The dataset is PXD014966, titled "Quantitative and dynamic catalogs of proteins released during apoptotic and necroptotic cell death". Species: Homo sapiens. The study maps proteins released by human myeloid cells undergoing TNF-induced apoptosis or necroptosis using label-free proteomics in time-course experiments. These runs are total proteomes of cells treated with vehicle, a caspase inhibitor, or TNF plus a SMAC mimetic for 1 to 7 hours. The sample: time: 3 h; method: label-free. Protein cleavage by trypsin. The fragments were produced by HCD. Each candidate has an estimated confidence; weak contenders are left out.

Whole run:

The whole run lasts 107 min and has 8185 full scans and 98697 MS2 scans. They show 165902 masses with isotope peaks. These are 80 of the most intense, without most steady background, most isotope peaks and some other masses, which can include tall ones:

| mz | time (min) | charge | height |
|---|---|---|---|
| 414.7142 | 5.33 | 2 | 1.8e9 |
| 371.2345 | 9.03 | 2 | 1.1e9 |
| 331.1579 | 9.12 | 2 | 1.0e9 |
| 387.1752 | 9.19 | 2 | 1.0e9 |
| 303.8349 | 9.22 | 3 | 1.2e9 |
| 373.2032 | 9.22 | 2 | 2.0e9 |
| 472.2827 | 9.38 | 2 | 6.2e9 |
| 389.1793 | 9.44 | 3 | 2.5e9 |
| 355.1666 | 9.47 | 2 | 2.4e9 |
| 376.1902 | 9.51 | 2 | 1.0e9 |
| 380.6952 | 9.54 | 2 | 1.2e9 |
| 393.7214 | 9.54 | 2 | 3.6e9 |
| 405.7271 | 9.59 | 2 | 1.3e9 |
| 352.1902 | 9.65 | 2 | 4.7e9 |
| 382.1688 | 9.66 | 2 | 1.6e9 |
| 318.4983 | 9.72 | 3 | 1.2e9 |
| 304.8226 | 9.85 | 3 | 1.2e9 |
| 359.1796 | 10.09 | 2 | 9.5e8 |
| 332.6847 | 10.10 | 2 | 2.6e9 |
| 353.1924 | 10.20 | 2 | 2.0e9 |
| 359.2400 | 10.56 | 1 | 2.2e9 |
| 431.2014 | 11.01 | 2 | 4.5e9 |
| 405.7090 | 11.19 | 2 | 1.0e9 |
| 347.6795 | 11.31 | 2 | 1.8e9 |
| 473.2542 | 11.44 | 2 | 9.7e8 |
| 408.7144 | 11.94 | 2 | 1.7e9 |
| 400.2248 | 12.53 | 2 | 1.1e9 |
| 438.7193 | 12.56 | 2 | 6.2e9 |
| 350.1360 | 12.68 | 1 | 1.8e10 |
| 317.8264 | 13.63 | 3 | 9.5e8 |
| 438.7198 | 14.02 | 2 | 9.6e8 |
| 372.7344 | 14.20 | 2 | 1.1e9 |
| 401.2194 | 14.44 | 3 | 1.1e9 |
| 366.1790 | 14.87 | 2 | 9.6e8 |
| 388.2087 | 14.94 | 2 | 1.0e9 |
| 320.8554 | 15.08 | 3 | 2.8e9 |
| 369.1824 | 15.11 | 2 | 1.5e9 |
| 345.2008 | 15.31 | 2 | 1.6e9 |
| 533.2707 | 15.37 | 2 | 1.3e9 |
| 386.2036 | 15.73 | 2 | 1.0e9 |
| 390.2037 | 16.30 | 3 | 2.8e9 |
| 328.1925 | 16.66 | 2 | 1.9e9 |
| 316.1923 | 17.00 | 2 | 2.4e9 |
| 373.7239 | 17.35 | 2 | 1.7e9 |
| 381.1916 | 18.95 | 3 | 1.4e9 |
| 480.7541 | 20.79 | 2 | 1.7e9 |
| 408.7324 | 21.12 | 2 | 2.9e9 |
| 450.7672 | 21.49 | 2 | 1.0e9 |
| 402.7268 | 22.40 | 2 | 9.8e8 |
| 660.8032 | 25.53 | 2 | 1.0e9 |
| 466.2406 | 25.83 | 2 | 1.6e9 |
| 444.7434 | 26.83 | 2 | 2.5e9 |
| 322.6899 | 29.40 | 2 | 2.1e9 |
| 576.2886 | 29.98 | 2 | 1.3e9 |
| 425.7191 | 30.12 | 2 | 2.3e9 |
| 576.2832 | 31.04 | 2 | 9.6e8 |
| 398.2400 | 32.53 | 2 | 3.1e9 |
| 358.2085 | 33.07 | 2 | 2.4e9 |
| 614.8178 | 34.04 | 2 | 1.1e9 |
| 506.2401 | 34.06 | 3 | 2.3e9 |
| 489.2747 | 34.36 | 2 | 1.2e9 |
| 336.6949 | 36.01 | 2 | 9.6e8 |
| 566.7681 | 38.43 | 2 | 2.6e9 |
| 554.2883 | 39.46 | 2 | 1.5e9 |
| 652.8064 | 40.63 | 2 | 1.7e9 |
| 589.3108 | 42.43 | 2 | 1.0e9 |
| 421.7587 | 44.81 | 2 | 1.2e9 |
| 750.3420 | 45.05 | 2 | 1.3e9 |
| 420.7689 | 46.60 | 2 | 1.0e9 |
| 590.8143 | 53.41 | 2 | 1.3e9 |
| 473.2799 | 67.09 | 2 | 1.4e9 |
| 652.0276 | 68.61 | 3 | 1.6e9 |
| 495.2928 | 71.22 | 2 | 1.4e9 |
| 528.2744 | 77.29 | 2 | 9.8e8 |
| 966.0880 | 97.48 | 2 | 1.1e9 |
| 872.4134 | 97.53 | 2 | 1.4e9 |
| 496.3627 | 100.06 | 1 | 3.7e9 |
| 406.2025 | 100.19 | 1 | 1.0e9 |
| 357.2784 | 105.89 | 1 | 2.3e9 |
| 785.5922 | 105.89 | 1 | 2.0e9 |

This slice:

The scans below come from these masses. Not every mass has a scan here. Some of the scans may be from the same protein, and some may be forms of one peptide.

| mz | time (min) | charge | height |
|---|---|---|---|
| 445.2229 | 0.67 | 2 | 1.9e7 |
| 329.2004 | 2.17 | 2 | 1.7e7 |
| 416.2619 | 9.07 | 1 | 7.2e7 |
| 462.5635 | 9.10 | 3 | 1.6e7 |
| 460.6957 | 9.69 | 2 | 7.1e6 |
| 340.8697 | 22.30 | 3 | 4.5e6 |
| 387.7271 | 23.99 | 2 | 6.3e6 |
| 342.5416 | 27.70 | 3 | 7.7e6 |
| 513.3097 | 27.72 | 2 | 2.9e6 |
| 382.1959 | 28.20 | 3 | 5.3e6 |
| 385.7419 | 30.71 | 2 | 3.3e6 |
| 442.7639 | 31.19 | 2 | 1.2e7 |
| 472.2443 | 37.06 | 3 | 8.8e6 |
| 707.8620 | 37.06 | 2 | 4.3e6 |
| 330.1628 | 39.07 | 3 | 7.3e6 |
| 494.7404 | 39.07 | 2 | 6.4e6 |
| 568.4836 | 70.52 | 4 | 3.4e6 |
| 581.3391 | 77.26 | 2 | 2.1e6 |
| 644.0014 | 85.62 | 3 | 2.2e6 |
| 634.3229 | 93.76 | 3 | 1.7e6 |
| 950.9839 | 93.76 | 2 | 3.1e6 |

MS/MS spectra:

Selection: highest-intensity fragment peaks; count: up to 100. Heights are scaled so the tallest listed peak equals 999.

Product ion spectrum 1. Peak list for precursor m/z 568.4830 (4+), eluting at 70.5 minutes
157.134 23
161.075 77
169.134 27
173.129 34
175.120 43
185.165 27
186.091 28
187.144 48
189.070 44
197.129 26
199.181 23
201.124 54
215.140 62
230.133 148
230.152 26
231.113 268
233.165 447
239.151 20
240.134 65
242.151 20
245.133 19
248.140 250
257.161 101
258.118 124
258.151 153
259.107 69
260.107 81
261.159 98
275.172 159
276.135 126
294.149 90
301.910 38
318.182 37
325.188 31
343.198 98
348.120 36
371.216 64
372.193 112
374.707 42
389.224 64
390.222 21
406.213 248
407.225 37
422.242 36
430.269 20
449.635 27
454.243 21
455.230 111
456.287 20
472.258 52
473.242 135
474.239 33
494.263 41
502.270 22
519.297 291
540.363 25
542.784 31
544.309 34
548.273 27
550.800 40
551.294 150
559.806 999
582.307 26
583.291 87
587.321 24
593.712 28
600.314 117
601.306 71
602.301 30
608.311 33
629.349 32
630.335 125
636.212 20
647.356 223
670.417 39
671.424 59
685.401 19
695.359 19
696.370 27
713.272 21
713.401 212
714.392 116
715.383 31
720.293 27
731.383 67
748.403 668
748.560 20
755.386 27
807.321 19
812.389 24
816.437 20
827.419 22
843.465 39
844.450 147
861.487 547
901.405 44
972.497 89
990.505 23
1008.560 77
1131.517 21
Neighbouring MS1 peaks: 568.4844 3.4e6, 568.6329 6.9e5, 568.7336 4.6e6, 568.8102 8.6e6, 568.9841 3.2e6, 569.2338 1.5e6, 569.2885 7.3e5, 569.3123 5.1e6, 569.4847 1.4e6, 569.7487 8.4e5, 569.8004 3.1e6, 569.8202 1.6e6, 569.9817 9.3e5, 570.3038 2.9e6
Interpreted peaks: -
Rank 1: unknown
Several fragments fit a peptide of similar m/z: QFLTQLMQK, 2+, precursor 568.81. Ions: 275.172 y2, 276.135 b2, 406.213 y3, 519.297 y4, 647.356 y5, 748.403 y6, 861.487 y7, 990.505 b8, 1008.560 y8

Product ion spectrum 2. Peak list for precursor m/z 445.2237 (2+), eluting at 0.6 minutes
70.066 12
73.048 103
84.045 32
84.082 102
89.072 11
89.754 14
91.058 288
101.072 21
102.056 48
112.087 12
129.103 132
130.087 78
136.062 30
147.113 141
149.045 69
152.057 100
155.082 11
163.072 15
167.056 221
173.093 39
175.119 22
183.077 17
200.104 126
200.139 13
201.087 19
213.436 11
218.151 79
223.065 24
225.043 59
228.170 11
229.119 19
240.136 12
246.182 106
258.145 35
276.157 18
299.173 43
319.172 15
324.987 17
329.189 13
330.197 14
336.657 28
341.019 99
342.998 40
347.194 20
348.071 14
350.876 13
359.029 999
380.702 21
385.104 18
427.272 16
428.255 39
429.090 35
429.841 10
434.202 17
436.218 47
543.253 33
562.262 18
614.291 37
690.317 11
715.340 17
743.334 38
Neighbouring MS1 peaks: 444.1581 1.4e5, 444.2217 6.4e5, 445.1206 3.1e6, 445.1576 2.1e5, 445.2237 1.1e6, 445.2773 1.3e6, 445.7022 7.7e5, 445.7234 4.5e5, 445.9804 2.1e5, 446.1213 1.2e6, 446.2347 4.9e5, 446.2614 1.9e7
Interpreted peaks: 84.045 imm(E-H2O), 84.082 imm(K-NH3), 101.072 imm(Q), 102.056 a1, 112.087 imm(R-NH3), 129.103 y1-H2O, 130.087 y1-NH3, 147.113 y1, 258.145 y2-H2O, 276.157 y2, 347.194 y3, 380.702 y6^2, 436.218 parent-H2O^2, 543.253 b4, 614.291 b5, 715.340 a6, 743.334 b6
Rank 1: ERQEAEK, probability 90%
Source protein: U2 small nuclear ribonucleoprotein A' (SNRPA1, P09661)

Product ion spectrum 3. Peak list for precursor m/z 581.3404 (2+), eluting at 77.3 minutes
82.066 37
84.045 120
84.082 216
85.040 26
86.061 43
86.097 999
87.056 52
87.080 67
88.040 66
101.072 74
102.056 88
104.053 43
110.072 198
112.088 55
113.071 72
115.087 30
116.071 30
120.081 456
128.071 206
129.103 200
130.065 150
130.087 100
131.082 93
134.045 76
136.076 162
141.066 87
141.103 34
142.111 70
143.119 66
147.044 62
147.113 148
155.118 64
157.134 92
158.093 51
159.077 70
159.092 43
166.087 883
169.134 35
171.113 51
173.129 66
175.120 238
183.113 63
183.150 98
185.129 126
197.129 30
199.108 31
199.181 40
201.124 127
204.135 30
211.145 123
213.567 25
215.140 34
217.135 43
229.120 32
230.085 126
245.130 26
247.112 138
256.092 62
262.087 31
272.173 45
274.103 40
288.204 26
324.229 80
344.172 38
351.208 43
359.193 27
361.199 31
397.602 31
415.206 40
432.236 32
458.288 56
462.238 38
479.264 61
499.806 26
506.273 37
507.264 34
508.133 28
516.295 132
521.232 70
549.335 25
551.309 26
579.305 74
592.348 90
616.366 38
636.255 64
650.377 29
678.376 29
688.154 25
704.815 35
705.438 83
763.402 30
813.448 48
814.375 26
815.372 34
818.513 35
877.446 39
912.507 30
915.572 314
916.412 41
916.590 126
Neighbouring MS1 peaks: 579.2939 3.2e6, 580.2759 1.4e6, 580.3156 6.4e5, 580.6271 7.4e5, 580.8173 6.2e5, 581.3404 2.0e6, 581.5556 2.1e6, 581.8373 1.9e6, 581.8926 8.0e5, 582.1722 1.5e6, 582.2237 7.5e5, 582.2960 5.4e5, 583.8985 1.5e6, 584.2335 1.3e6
Interpreted peaks: 84.045 imm(Q-NH3), 84.082 imm(K-NH3), 86.097 imm(L/I), 101.072 imm(Q), 104.053 imm(M), 120.081 imm(F), 129.103 y1-H2O, 130.087 y1-NH3, 147.113 y1, 183.113 b2-CH4SO, 247.112 b2, 324.229 internal-PLI, 351.208 y3, 458.288 y8^2, 462.238 y4-NH3, 479.264 y4, 592.348 y5, 705.438 y6, 818.513 y7, 915.572 y8
Rank 1: VM[+15.9949]PLIIQGFK, probability 99%
Source protein: Selenide, water dikinase 1 (SEPHS1, P49903)

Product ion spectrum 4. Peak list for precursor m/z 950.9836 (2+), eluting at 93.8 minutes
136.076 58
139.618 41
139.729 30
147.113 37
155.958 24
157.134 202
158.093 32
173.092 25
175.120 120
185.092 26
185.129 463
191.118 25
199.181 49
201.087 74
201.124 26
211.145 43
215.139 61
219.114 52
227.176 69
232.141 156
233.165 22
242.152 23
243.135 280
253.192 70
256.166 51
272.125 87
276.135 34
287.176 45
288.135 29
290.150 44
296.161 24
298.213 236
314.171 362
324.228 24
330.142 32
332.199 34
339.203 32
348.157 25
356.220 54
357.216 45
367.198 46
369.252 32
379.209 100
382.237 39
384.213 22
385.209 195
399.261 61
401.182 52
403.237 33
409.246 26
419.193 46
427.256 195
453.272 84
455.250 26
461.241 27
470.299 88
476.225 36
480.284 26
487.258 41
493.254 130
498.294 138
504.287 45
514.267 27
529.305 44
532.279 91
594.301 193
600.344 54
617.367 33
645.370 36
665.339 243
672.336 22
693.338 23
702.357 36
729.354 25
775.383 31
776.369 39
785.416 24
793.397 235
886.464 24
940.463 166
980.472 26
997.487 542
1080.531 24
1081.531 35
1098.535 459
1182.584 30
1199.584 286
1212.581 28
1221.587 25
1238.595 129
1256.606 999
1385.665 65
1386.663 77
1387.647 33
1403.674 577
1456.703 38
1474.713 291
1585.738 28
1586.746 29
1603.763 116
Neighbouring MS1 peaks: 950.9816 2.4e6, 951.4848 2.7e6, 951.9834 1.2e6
Interpreted peaks: 157.134 a2, 158.093 y1-NH3, 173.092 internal-AT, 175.120 y1, 185.129 b2, 191.118 internal-AF-CO, 199.181 internal-LL-CO, 201.087 internal-EA, 215.139 internal-LE-CO, 219.114 internal-AF, 227.176 internal-LL, 232.141 y2, 243.135 internal-LE, 276.135 internal-FQ, 296.161 internal-LEA-H2O, 298.213 b3, 314.171 internal-LEA, 348.157 internal-EAF, 356.220 internal-LLE, 379.209 y3, 399.261 a4, 409.246 b4-H2O, 427.256 b4, 461.241 internal-LEAF, 470.299 a5, 476.225 y4-NH3, 480.284 b5-H2O, 493.254 y4, 498.294 b5, 594.301 y5, 665.339 y6, 693.338 y13-H2O^2, 775.383 y7-H2O, 776.369 y7-NH3, 785.416 b8-H2O, 793.397 y7, 886.464 b9-H2O, 940.463 y8, 997.487 y9, 1080.531 y10-H2O, 1098.535 y10, 1199.584 y11, 1238.595 y12-H2O, 1256.606 y12, 1385.665 y13-H2O, 1386.663 y13-H2O+i, 1403.674 y13, 1456.703 y14-H2O, 1474.713 y14, 1585.738 y15-H2O, 1586.746 y15-H2O+i, 1603.763 y15
Rank 1: ALLEAFGTTGFQATNFGR, probability 99%
Source protein: Deoxyhypusine synthase (DHPS, P49366)

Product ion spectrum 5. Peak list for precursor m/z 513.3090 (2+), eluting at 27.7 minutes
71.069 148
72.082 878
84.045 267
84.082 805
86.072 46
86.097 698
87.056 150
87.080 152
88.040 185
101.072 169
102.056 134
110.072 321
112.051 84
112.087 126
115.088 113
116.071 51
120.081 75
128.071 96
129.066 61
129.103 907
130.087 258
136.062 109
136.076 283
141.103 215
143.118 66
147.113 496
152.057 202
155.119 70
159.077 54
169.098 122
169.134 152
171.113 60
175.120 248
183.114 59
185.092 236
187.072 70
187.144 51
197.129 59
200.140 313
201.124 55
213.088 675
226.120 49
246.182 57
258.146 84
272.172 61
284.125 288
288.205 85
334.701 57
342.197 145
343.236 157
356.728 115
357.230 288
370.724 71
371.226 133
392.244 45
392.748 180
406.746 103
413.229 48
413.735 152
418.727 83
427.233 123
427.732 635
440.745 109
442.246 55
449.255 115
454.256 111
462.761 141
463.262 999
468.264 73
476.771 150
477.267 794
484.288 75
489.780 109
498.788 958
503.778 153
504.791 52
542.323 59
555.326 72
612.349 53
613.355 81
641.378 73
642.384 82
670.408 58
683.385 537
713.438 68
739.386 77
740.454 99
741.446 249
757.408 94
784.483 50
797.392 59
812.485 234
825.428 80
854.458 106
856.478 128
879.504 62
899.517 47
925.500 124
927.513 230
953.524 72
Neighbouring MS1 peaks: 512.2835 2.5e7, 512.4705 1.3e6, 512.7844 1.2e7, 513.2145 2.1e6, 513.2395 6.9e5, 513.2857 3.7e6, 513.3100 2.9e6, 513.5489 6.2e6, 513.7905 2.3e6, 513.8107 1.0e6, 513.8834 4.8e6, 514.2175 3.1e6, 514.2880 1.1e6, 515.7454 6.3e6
Interpreted peaks: 72.082 imm(V), 84.045 imm(Q-NH3), 84.082 imm(K-NH3), 86.097 imm(L/I), 88.040 imm(D), 101.072 imm(Q), 112.087 imm(R-NH3), 129.103 y1-H2O, 130.087 y1-NH3, 147.113 y1, 246.182 y2, 342.197 b6^2, 343.236 y3, 484.288 b4, 504.791 parent-NH3^2, 555.326 b5, 683.385 b6, 879.504 b8
Rank 1: IRVDAQPVK, probability 95%
Source protein: Deoxyhypusine synthase (DHPS, P49366)

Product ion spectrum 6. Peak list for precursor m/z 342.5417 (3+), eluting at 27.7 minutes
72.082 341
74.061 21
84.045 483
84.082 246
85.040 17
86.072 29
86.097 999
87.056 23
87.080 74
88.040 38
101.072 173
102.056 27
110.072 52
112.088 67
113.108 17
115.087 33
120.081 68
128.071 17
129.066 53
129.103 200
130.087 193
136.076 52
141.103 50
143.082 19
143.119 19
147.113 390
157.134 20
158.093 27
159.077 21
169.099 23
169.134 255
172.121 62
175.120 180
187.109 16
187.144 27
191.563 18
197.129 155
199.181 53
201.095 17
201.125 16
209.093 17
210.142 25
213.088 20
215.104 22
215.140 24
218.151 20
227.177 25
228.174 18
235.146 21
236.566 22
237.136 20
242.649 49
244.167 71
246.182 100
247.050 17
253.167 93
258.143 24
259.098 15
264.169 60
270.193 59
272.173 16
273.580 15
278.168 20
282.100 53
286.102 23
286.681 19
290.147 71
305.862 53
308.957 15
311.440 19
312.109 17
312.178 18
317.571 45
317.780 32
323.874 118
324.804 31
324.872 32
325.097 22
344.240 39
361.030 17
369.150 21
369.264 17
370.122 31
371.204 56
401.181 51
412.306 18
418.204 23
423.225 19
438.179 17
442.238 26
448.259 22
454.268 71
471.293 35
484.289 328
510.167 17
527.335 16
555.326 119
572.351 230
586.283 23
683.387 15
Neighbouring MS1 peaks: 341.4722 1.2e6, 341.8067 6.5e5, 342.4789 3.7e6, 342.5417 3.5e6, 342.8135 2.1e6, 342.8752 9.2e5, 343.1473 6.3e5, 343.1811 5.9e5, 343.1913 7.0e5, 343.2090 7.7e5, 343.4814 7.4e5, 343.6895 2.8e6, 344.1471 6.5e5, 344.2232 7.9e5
Same neutral mass as scan 5, in a different charge state and at about the same time. The peaks in common include that scan's b4, b5, b6, y1 and y2.
Interpreted peaks: 72.082 imm(V), 74.061 y1^2, 84.045 imm(Q-NH3), 84.082 imm(K-NH3), 86.097 imm(L/I), 88.040 imm(D), 101.072 imm(Q), 112.088 imm(R-NH3), 129.103 y1-H2O, 130.087 y1-NH3, 147.113 y1, 169.134 internal-PV-CO, 172.121 y3^2, 187.109 internal-VD-CO, 197.129 internal-PV, 215.104 internal-VD, 228.174 y2-H2O, 242.649 b4^2, 246.182 y2, 253.167 b2-NH3, 270.193 b2, 278.168 b5^2, 369.264 b3, 371.204 internal-RVD, 448.259 y8-NH3^2, 454.268 y4-NH3, 471.293 y4, 484.289 b4, 527.335 a5, 555.326 b5, 683.387 b6
Rank 1: IRVDAQPVK, probability 99%
Source protein: Deoxyhypusine synthase (DHPS, P49366)

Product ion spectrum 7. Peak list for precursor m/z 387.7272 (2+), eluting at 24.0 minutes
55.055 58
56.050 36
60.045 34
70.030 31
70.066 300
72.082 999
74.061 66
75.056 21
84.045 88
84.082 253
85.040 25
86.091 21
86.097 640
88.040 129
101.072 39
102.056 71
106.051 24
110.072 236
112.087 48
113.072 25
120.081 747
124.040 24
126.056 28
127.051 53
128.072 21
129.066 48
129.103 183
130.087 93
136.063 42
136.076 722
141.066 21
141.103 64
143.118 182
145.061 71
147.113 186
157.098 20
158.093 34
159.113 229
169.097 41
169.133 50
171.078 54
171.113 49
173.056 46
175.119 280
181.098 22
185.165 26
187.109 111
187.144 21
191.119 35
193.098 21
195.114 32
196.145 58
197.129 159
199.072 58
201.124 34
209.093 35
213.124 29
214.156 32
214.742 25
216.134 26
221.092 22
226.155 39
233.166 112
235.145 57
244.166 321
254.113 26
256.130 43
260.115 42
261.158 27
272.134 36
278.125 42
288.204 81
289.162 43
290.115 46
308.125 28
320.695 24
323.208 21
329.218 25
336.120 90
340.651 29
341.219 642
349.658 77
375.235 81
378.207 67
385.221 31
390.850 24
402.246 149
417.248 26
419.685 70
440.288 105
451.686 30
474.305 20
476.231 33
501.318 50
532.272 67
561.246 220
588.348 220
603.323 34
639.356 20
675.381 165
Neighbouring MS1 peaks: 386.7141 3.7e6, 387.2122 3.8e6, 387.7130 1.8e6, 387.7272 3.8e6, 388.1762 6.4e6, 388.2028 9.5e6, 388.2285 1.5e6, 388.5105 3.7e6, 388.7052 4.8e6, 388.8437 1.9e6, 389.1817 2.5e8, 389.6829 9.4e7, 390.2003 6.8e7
Interpreted peaks: 60.045 imm(S), 72.082 imm(V), 86.097 imm(L/I), 112.087 imm(R-NH3), 158.093 y1-NH3, 159.113 a2, 169.097 b2-H2O, 175.119 y1, 187.109 b2, 256.130 b3-H2O, 272.134 y2-NH3, 289.162 y2, 385.221 y3-NH3, 402.246 y3, 501.318 y4, 588.348 y5, 675.381 y6
Rank 1: VSSVLNR, probability 99%
Source protein: Nuclear receptor 2C2-associated protein (NR2C2AP, Q86WQ0)

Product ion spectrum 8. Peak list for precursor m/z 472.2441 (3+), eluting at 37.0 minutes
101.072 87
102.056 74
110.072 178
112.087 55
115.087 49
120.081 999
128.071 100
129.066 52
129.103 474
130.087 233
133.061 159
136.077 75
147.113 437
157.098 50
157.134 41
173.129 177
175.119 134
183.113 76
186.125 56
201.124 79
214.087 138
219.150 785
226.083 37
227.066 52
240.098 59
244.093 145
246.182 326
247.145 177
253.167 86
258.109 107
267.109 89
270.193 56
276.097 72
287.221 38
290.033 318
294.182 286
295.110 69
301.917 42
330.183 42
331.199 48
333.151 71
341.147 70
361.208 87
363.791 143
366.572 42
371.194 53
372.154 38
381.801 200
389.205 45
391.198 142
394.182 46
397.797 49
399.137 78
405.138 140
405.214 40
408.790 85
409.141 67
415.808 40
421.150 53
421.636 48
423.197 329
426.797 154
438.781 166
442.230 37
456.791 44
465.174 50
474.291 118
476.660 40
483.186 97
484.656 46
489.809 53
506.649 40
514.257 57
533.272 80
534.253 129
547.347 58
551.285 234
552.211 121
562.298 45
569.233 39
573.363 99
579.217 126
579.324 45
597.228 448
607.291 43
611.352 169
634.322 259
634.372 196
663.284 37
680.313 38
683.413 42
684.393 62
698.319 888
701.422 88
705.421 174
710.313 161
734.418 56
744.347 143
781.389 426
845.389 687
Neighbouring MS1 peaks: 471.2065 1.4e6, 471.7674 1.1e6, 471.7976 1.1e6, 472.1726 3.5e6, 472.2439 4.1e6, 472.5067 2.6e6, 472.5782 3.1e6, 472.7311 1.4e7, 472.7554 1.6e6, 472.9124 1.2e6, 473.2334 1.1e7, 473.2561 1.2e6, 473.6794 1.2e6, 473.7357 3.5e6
Interpreted peaks: 102.056 imm(E), 110.072 imm(H), 129.103 y1-H2O, 130.087 y1-NH3, 147.113 y1, 246.182 y2, 267.109 b2, 465.174 b4-H2O, 483.186 b4, 547.347 y5, 569.233 a5, 579.217 b5-H2O, 597.228 b5, 705.421 y7, 710.313 b6
Rank 1: HEDTNLASSTIVK, probability 99%
Source protein: Beta-arrestin-2 (ARRB2, P32121)

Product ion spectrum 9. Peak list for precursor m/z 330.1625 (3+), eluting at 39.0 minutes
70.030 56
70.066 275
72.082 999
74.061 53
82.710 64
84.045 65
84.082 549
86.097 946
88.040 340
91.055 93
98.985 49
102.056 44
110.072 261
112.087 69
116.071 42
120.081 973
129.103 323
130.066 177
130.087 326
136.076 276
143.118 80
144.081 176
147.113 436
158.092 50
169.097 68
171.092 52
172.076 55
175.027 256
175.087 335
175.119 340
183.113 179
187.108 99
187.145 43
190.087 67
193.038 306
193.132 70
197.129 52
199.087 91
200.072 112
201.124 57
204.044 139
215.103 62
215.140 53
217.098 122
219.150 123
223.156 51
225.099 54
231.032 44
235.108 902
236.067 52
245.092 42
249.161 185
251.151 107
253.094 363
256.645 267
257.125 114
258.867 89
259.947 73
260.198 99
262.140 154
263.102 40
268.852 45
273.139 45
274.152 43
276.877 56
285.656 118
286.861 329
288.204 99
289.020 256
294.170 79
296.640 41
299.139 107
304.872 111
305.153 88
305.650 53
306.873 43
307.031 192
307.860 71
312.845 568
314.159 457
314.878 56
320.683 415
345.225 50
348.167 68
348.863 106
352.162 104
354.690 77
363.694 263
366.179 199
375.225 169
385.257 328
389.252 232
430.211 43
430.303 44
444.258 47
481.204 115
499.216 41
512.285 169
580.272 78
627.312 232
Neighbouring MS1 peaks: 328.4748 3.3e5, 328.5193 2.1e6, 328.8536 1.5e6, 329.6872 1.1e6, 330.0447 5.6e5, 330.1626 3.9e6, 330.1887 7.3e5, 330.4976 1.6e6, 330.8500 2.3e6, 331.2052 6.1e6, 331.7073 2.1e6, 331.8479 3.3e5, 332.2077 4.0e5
Interpreted peaks: 72.082 imm(V), 74.061 y1^2, 84.082 imm(K-NH3), 86.097 imm(L/I), 88.040 a1, 110.072 imm(H), 120.081 imm(F), 129.103 y1-H2O, 130.087 y1-NH3, 147.113 y1, 187.108 internal-VD-CO, 215.103 internal-VD, 223.156 internal-HL-CO, 225.099 internal-DH-CO, 235.108 a2, 245.092 b2-H2O, 251.151 internal-HL, 253.094 internal-DH, 256.645 y4^2, 262.140 y2, 263.102 b2, 305.153 y5-H2O^2, 305.650 y5-NH3^2, 314.159 y5^2, 352.162 internal-VDH, 354.690 y6-H2O^2, 363.694 y6^2, 366.179 internal-DHL, 375.225 y3, 481.204 internal-DHLD, 512.285 y4, 627.312 y5
Rank 1: DFVDHLDK, probability 99%
Source protein: Beta-arrestin-2 (ARRB2, P32121)

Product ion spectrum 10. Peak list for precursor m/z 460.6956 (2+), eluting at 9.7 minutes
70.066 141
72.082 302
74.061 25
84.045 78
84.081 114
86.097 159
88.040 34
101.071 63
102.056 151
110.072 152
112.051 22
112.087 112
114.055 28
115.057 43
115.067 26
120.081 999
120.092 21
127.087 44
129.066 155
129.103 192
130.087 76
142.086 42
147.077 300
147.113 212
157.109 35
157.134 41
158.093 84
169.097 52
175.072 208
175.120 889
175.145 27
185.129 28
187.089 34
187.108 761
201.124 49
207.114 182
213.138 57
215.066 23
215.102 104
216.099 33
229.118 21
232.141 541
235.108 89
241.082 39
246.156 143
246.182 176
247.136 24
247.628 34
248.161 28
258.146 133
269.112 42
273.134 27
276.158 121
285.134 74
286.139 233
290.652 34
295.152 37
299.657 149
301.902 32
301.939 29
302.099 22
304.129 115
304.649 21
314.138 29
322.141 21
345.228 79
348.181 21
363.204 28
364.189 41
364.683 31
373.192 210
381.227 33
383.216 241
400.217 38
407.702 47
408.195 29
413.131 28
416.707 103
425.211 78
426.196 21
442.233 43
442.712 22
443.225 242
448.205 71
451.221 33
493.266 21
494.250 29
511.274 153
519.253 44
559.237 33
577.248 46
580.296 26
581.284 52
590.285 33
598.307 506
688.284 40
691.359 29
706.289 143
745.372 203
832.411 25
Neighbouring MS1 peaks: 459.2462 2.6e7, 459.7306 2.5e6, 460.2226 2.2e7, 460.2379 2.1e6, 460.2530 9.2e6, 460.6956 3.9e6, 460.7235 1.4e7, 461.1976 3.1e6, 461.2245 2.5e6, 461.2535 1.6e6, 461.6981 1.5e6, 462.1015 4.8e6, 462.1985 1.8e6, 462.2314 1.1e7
Interpreted peaks: 72.082 imm(V), 84.045 imm(E-H2O), 84.081 imm(K-NH3), 88.040 a1, 102.056 imm(E), 129.103 y1-H2O, 130.087 y1-NH3, 147.113 y1, 187.108 a2, 215.102 b2, 258.146 y2-H2O, 276.158 y2, 448.205 y4, 559.237 y5-H2O, 577.248 y5, 688.284 y6-H2O, 706.289 y6
Rank 1: DVEEGDEK, probability 98%
Source protein: Ribosome maturation protein SBDS (SBDS, Q9Y3A5)
Further peaks fit a co-eluting peptide: SSFSQHAR, 2+, precursor 460.22. Ions: 175.072 b2, 175.120 y1, 246.156 y2, 322.141 b3, 383.216 y3, 511.274 y4, 598.307 y5, 745.372 y6, 832.411 y7

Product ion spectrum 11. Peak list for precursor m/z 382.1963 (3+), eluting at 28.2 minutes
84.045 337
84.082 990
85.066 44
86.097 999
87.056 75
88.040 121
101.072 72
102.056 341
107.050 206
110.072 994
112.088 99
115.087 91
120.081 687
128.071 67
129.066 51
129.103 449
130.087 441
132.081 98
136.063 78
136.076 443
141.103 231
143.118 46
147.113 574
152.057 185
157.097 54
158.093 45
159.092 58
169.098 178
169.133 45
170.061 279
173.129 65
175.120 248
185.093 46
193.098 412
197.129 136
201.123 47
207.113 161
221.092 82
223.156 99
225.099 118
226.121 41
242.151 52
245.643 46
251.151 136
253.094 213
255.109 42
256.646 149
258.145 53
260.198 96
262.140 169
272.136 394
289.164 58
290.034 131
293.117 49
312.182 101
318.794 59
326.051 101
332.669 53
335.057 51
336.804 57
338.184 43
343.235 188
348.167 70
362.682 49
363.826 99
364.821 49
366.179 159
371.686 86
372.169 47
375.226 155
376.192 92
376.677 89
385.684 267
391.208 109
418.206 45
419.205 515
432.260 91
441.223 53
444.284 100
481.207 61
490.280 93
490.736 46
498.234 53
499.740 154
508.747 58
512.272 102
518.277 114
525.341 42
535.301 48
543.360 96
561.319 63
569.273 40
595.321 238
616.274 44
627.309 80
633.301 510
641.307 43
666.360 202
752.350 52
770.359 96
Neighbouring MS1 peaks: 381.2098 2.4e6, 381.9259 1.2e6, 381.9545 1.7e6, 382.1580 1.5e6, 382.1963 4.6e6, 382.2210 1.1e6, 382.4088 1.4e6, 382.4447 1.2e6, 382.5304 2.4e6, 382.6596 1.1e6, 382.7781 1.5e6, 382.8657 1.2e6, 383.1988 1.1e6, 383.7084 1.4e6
Compared with scan 9, the neutral mass is about 156.10 Da heavier. The peaks in common include scan 9's y1, y2, y3, y4^2 and y5. Shifted by that mass: scan 9's b2 to 419.205 (b3 here).
Interpreted peaks: 84.082 imm(K-NH3), 86.097 imm(L/I), 88.040 imm(D), 110.072 imm(H), 112.088 imm(R-NH3), 120.081 imm(F), 129.103 y1-H2O, 130.087 y1-NH3, 147.113 y1, 223.156 internal-HL-CO, 225.099 internal-DH-CO, 251.151 internal-HL, 253.094 internal-DH, 255.109 b2-NH3, 256.646 y4^2, 262.140 y2, 272.136 b2, 366.179 internal-DHL, 375.226 y3, 376.192 parent-H2O^3, 376.677 b6-H2O^2, 385.684 b6^2, 391.208 a3, 419.205 b3, 481.207 internal-DHLD, 490.280 a4, 490.736 b8-H2O^2, 499.740 b8^2, 518.277 b4, 616.274 b5-NH3, 627.309 y5, 633.301 b5, 752.350 b6-H2O, 770.359 b6
Rank 1: RDFVDHLDK, probability 99%
Source protein: Beta-arrestin-2 (ARRB2, P32121)

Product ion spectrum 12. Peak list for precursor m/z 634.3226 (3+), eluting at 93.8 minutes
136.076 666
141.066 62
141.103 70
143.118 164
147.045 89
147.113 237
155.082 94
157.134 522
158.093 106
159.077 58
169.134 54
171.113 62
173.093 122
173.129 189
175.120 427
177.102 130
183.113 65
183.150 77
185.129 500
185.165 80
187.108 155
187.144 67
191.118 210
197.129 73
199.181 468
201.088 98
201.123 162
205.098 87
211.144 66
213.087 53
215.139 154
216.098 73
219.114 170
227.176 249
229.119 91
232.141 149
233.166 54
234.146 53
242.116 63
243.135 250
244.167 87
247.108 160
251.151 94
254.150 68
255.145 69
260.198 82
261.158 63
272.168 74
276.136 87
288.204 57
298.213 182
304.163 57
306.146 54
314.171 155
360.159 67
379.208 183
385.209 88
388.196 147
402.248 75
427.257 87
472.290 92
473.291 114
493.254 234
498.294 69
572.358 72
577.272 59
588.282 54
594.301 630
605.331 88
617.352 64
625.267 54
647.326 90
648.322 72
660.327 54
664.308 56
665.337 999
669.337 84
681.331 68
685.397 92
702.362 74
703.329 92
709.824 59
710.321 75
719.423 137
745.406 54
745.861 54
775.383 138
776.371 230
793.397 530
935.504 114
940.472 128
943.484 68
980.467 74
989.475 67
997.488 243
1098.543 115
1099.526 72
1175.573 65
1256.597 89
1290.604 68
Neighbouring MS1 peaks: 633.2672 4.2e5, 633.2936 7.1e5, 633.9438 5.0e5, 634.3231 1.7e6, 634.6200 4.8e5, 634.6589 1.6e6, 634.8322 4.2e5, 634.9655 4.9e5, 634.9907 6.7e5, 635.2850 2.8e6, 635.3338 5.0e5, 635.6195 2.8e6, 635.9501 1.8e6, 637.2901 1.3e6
Same neutral mass as scan 4, in a different charge state and at about the same time. Shared peaks include scan 4's y4, y5, y6, y7, y8, y9, y10 and y12.
Interpreted peaks: 141.066 internal-GT-H2O, 155.082 internal-AT-H2O, 157.134 a2, 158.093 y1-NH3, 159.077 internal-GT, 173.093 internal-AT, 175.120 y1, 177.102 internal-FG-CO, 185.129 b2, 191.118 internal-AF-CO, 199.181 internal-LL-CO, 201.088 internal-EA, 205.098 internal-FG, 215.139 internal-LE-CO, 216.098 internal-TN, 219.114 internal-AF, 227.176 internal-LL, 232.141 y2, 243.135 internal-LE, 276.136 internal-FQ, 298.213 b3, 306.146 internal-FGT, 314.171 internal-LEA, 379.208 y3, 388.196 y7-H2O^2, 427.257 b4, 493.254 y4, 498.294 b5, 577.272 y5-NH3, 594.301 y5, 647.326 y6-H2O, 665.337 y6, 775.383 y7-H2O, 776.371 y7-NH3, 793.397 y7, 940.472 y8, 943.484 b10-H2O, 980.467 y9-NH3, 997.488 y9, 1098.543 y10, 1256.597 y12
Rank 1: ALLEAFGTTGFQATNFGR, probability 99%
Source protein: Deoxyhypusine synthase (DHPS, P49366)

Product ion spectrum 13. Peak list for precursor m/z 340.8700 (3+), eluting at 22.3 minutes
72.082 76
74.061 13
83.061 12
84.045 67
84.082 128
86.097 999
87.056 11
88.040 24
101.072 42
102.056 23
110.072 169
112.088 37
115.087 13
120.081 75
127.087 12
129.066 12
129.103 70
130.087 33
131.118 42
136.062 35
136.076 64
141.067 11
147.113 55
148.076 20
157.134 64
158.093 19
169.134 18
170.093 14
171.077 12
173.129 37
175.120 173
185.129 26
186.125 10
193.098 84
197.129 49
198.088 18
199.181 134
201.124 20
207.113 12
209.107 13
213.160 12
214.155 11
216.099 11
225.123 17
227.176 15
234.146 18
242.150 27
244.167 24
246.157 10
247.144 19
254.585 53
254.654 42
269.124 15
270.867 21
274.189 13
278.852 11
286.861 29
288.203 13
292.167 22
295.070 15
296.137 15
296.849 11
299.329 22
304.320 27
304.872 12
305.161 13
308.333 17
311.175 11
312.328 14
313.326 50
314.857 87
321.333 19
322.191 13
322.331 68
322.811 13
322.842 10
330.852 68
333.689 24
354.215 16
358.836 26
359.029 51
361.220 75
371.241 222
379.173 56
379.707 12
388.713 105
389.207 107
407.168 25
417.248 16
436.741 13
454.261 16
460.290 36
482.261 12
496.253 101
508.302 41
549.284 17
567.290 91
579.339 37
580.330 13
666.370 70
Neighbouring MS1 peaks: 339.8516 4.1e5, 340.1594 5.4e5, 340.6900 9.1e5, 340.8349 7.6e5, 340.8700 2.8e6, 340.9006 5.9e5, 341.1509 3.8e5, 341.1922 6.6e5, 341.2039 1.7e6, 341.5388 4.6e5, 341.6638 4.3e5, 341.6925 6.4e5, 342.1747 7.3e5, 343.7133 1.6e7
Interpreted peaks: 72.082 imm(V), 84.045 imm(Q-NH3), 86.097 imm(L/I), 101.072 imm(Q), 110.072 imm(H), 112.088 imm(R-NH3), 158.093 y1-NH3, 169.134 internal-PV-CO, 175.120 y1, 186.125 y3^2, 197.129 internal-PV, 198.088 internal-QS-H2O, 199.181 a2, 214.155 internal-LQ-CO, 216.099 internal-QS, 227.176 b2, 242.150 internal-LQ, 254.654 y4^2, 274.189 y2, 296.137 internal-SAH, 333.689 y6^2, 354.215 y3-NH3, 371.241 y3, 388.713 y7-H2O^2, 389.207 y7-NH3^2, 454.261 y8^2, 508.302 y4, 579.339 y5, 666.370 y6
Rank 1: LLQSAHPVR, probability 99%
Source protein: Anaphase-promoting complex subunit 1 (ANAPC1, Q9H1A4)

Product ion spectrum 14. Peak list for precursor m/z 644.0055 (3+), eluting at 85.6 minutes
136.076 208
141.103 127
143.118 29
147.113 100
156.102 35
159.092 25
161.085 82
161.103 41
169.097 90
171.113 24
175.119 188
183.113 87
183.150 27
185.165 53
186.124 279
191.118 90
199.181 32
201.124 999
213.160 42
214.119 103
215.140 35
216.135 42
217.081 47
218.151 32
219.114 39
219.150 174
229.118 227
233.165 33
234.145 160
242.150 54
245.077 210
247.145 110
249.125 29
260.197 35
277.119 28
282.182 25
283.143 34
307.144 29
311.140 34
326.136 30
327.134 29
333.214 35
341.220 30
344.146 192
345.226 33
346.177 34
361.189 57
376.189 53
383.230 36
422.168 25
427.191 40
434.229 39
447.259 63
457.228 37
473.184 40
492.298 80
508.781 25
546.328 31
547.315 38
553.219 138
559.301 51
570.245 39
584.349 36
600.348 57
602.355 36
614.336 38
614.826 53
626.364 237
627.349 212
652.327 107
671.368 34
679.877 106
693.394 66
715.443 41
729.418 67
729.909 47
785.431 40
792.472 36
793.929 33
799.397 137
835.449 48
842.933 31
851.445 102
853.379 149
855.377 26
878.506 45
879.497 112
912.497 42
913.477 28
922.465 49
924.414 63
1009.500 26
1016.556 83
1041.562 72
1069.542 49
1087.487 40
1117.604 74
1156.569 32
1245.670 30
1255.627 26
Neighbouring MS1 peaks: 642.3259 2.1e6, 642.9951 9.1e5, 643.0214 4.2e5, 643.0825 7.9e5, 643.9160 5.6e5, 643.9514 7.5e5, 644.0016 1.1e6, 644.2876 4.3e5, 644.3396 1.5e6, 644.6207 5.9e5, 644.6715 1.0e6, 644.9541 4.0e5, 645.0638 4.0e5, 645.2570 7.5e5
Interpreted peaks: 147.113 y1, 201.124 a2, 216.135 y2-H2O, 229.118 b2, 234.145 y2, 326.136 b3-H2O, 333.214 y3, 341.220 internal-VLQ, 344.146 b3, 361.189 internal-FVN, 447.259 y4, 457.228 internal-LDEV, 473.184 b4, 508.781 y9^2, 546.328 y5, 559.301 y10^2, 614.336 y11-H2O^2, 614.826 y11-NH3^2, 671.368 y12-NH3^2, 679.877 y12^2, 693.394 y6, 729.418 y13^2, 792.472 y7, 793.929 y14^2, 799.397 b14^2, 842.933 y15-NH3^2, 851.445 y15^2, 879.497 y8, 1016.556 y9, 1117.604 y10, 1245.670 y11
Rank 1: DLDEVLQTHSVFVNVSK, probability 99%
Source protein: Ribosome maturation protein SBDS (SBDS, Q9Y3A5)
Further peaks fit a co-eluting peptide: VFYYLVQDLK, 2+, precursor 644.35. Ions: 247.145 b2, 260.197 y2, 602.355 y5, 785.431 b6, 878.506 y7, 1041.562 y8

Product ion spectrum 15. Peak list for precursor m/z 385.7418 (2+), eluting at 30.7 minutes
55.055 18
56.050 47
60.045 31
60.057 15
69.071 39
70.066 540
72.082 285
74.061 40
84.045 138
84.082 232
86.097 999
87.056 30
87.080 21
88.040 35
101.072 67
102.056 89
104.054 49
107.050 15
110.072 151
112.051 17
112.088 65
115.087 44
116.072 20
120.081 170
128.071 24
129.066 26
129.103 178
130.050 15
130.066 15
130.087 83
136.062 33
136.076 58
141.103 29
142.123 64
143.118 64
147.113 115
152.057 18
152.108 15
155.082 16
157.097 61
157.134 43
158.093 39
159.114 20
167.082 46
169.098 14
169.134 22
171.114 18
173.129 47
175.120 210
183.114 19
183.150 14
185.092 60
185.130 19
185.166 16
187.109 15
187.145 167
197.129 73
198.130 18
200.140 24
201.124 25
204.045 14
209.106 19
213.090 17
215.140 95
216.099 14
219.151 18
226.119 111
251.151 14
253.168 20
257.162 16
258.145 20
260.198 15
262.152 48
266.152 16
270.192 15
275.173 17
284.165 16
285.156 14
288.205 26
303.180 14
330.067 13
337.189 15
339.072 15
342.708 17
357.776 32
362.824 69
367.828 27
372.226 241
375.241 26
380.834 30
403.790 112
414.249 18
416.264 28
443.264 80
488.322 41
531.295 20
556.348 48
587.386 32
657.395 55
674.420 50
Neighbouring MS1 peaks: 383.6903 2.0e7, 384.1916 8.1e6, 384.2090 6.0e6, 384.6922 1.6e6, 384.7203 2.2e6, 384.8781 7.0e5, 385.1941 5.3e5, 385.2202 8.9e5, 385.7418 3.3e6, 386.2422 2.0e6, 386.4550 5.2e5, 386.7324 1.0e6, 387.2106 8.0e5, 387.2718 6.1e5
Interpreted peaks: 70.066 imm(P), 74.061 imm(T), 84.045 imm(Q-NH3), 84.082 imm(K-NH3), 86.097 imm(L/I), 101.072 imm(Q), 129.103 y1-H2O, 130.087 y1-NH3, 147.113 y1, 187.145 a2, 197.129 b2-H2O, 215.140 b2, 257.162 y2-H2O, 258.145 y2-NH3, 275.173 y2, 372.226 y3, 443.264 y4, 556.348 y5, 657.395 y6
Rank 1: ITIAPQK, probability 99%
Source protein: Anaphase-promoting complex subunit 1 (ANAPC1, Q9H1A4)

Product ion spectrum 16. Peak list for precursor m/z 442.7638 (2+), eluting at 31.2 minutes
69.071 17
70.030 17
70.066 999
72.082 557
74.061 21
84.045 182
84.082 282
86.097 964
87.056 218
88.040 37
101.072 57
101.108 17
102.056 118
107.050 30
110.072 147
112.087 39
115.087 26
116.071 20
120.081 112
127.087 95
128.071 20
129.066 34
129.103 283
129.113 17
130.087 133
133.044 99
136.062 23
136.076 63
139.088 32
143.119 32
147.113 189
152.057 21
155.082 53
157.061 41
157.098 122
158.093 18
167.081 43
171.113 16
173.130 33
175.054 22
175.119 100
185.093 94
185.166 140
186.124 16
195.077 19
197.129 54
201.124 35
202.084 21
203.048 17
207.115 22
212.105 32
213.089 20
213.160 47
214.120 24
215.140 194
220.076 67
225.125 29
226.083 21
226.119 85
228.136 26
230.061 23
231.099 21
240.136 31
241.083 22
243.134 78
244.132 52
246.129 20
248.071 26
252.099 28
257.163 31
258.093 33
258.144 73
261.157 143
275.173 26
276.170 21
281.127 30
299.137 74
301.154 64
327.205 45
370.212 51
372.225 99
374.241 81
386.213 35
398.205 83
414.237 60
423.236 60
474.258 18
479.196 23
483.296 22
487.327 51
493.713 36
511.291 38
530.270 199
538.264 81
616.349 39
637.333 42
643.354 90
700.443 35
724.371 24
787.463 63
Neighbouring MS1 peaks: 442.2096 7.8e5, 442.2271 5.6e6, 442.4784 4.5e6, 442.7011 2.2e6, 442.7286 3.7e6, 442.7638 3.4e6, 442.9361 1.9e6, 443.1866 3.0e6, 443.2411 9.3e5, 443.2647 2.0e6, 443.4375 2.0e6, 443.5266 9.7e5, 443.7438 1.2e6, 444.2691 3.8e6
Interpreted peaks: 70.066 imm(P), 72.082 imm(V), 84.082 imm(K-NH3), 86.097 imm(L/I), 87.056 imm(N), 101.108 imm(K), 129.103 y1-H2O, 130.087 y1-NH3, 147.113 y1, 157.098 a2, 167.081 b2-H2O, 185.093 b2, 185.166 internal-VL-CO, 186.124 internal-NV-CO, 202.084 internal-SN, 213.160 internal-VL, 214.120 internal-NV, 228.136 internal-IN, 244.132 y2-NH3, 261.157 y2, 281.127 b3-H2O, 299.137 b3, 301.154 internal-SNV, 327.205 internal-NVL, 370.212 a4, 374.241 y3, 398.205 b4, 414.237 internal-SNVL, 483.296 a5, 487.327 y4, 511.291 b5, 700.443 y6, 787.463 y7
Rank 1: PSNVLINK, probability 99%
Source protein: Dual specificity mitogen-activated protein kinase kinase 3 (MAP2K3, P46734)

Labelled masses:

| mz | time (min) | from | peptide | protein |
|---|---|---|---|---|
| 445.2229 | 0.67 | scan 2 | ERQEAEK | SNRPA1 |
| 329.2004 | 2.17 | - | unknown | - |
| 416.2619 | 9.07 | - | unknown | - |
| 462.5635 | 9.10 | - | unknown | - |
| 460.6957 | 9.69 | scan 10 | DVEEGDEK | SBDS |
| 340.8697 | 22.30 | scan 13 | LLQSAHPVR | ANAPC1 |
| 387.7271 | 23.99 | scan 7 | VSSVLNR | NR2C2AP |
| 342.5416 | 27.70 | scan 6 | IRVDAQPVK | DHPS |
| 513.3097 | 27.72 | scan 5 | IRVDAQPVK | DHPS |
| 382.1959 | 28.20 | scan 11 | RDFVDHLDK | ARRB2 |
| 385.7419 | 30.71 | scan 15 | ITIAPQK | ANAPC1 |
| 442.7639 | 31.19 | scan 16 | PSNVLINK | MAP2K3 |
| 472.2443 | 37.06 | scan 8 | HEDTNLASSTIVK | ARRB2 |
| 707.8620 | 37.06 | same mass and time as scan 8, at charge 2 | HEDTNLASSTIVK | ARRB2 |
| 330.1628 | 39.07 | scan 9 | DFVDHLDK | ARRB2 |
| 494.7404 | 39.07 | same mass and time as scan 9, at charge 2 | DFVDHLDK | ARRB2 |
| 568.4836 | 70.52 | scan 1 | unknown | - |
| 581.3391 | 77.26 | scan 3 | VM[+15.9949]PLIIQGFK | SEPHS1 |
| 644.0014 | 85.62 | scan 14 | DLDEVLQTHSVFVNVSK | SBDS |
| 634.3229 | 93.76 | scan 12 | ALLEAFGTTGFQATNFGR | DHPS |
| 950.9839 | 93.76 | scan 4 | ALLEAFGTTGFQATNFGR | DHPS |

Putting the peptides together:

- Scans 4, 5, 6 and 12: 2 peptides of Deoxyhypusine synthase (DHPS, P49366). These scans cover residues 44-61 and 330-338 of its 369 residues.
- Scans 8, 9 and 11: 3 peptides of Beta-arrestin-2 (ARRB2, P32121). These scans cover residues 26-34 and 296-308 of its 409 residues.
- Scans 10 and 14: 2 peptides of Ribosome maturation protein SBDS (SBDS, Q9Y3A5). These scans cover residues 46-62 and 241-248 of its 250 residues.
- Scans 13 and 15: 2 peptides of Anaphase-promoting complex subunit 1 (ANAPC1, Q9H1A4). These scans cover residues 899-905 and 1040-1048 of its 1944 residues.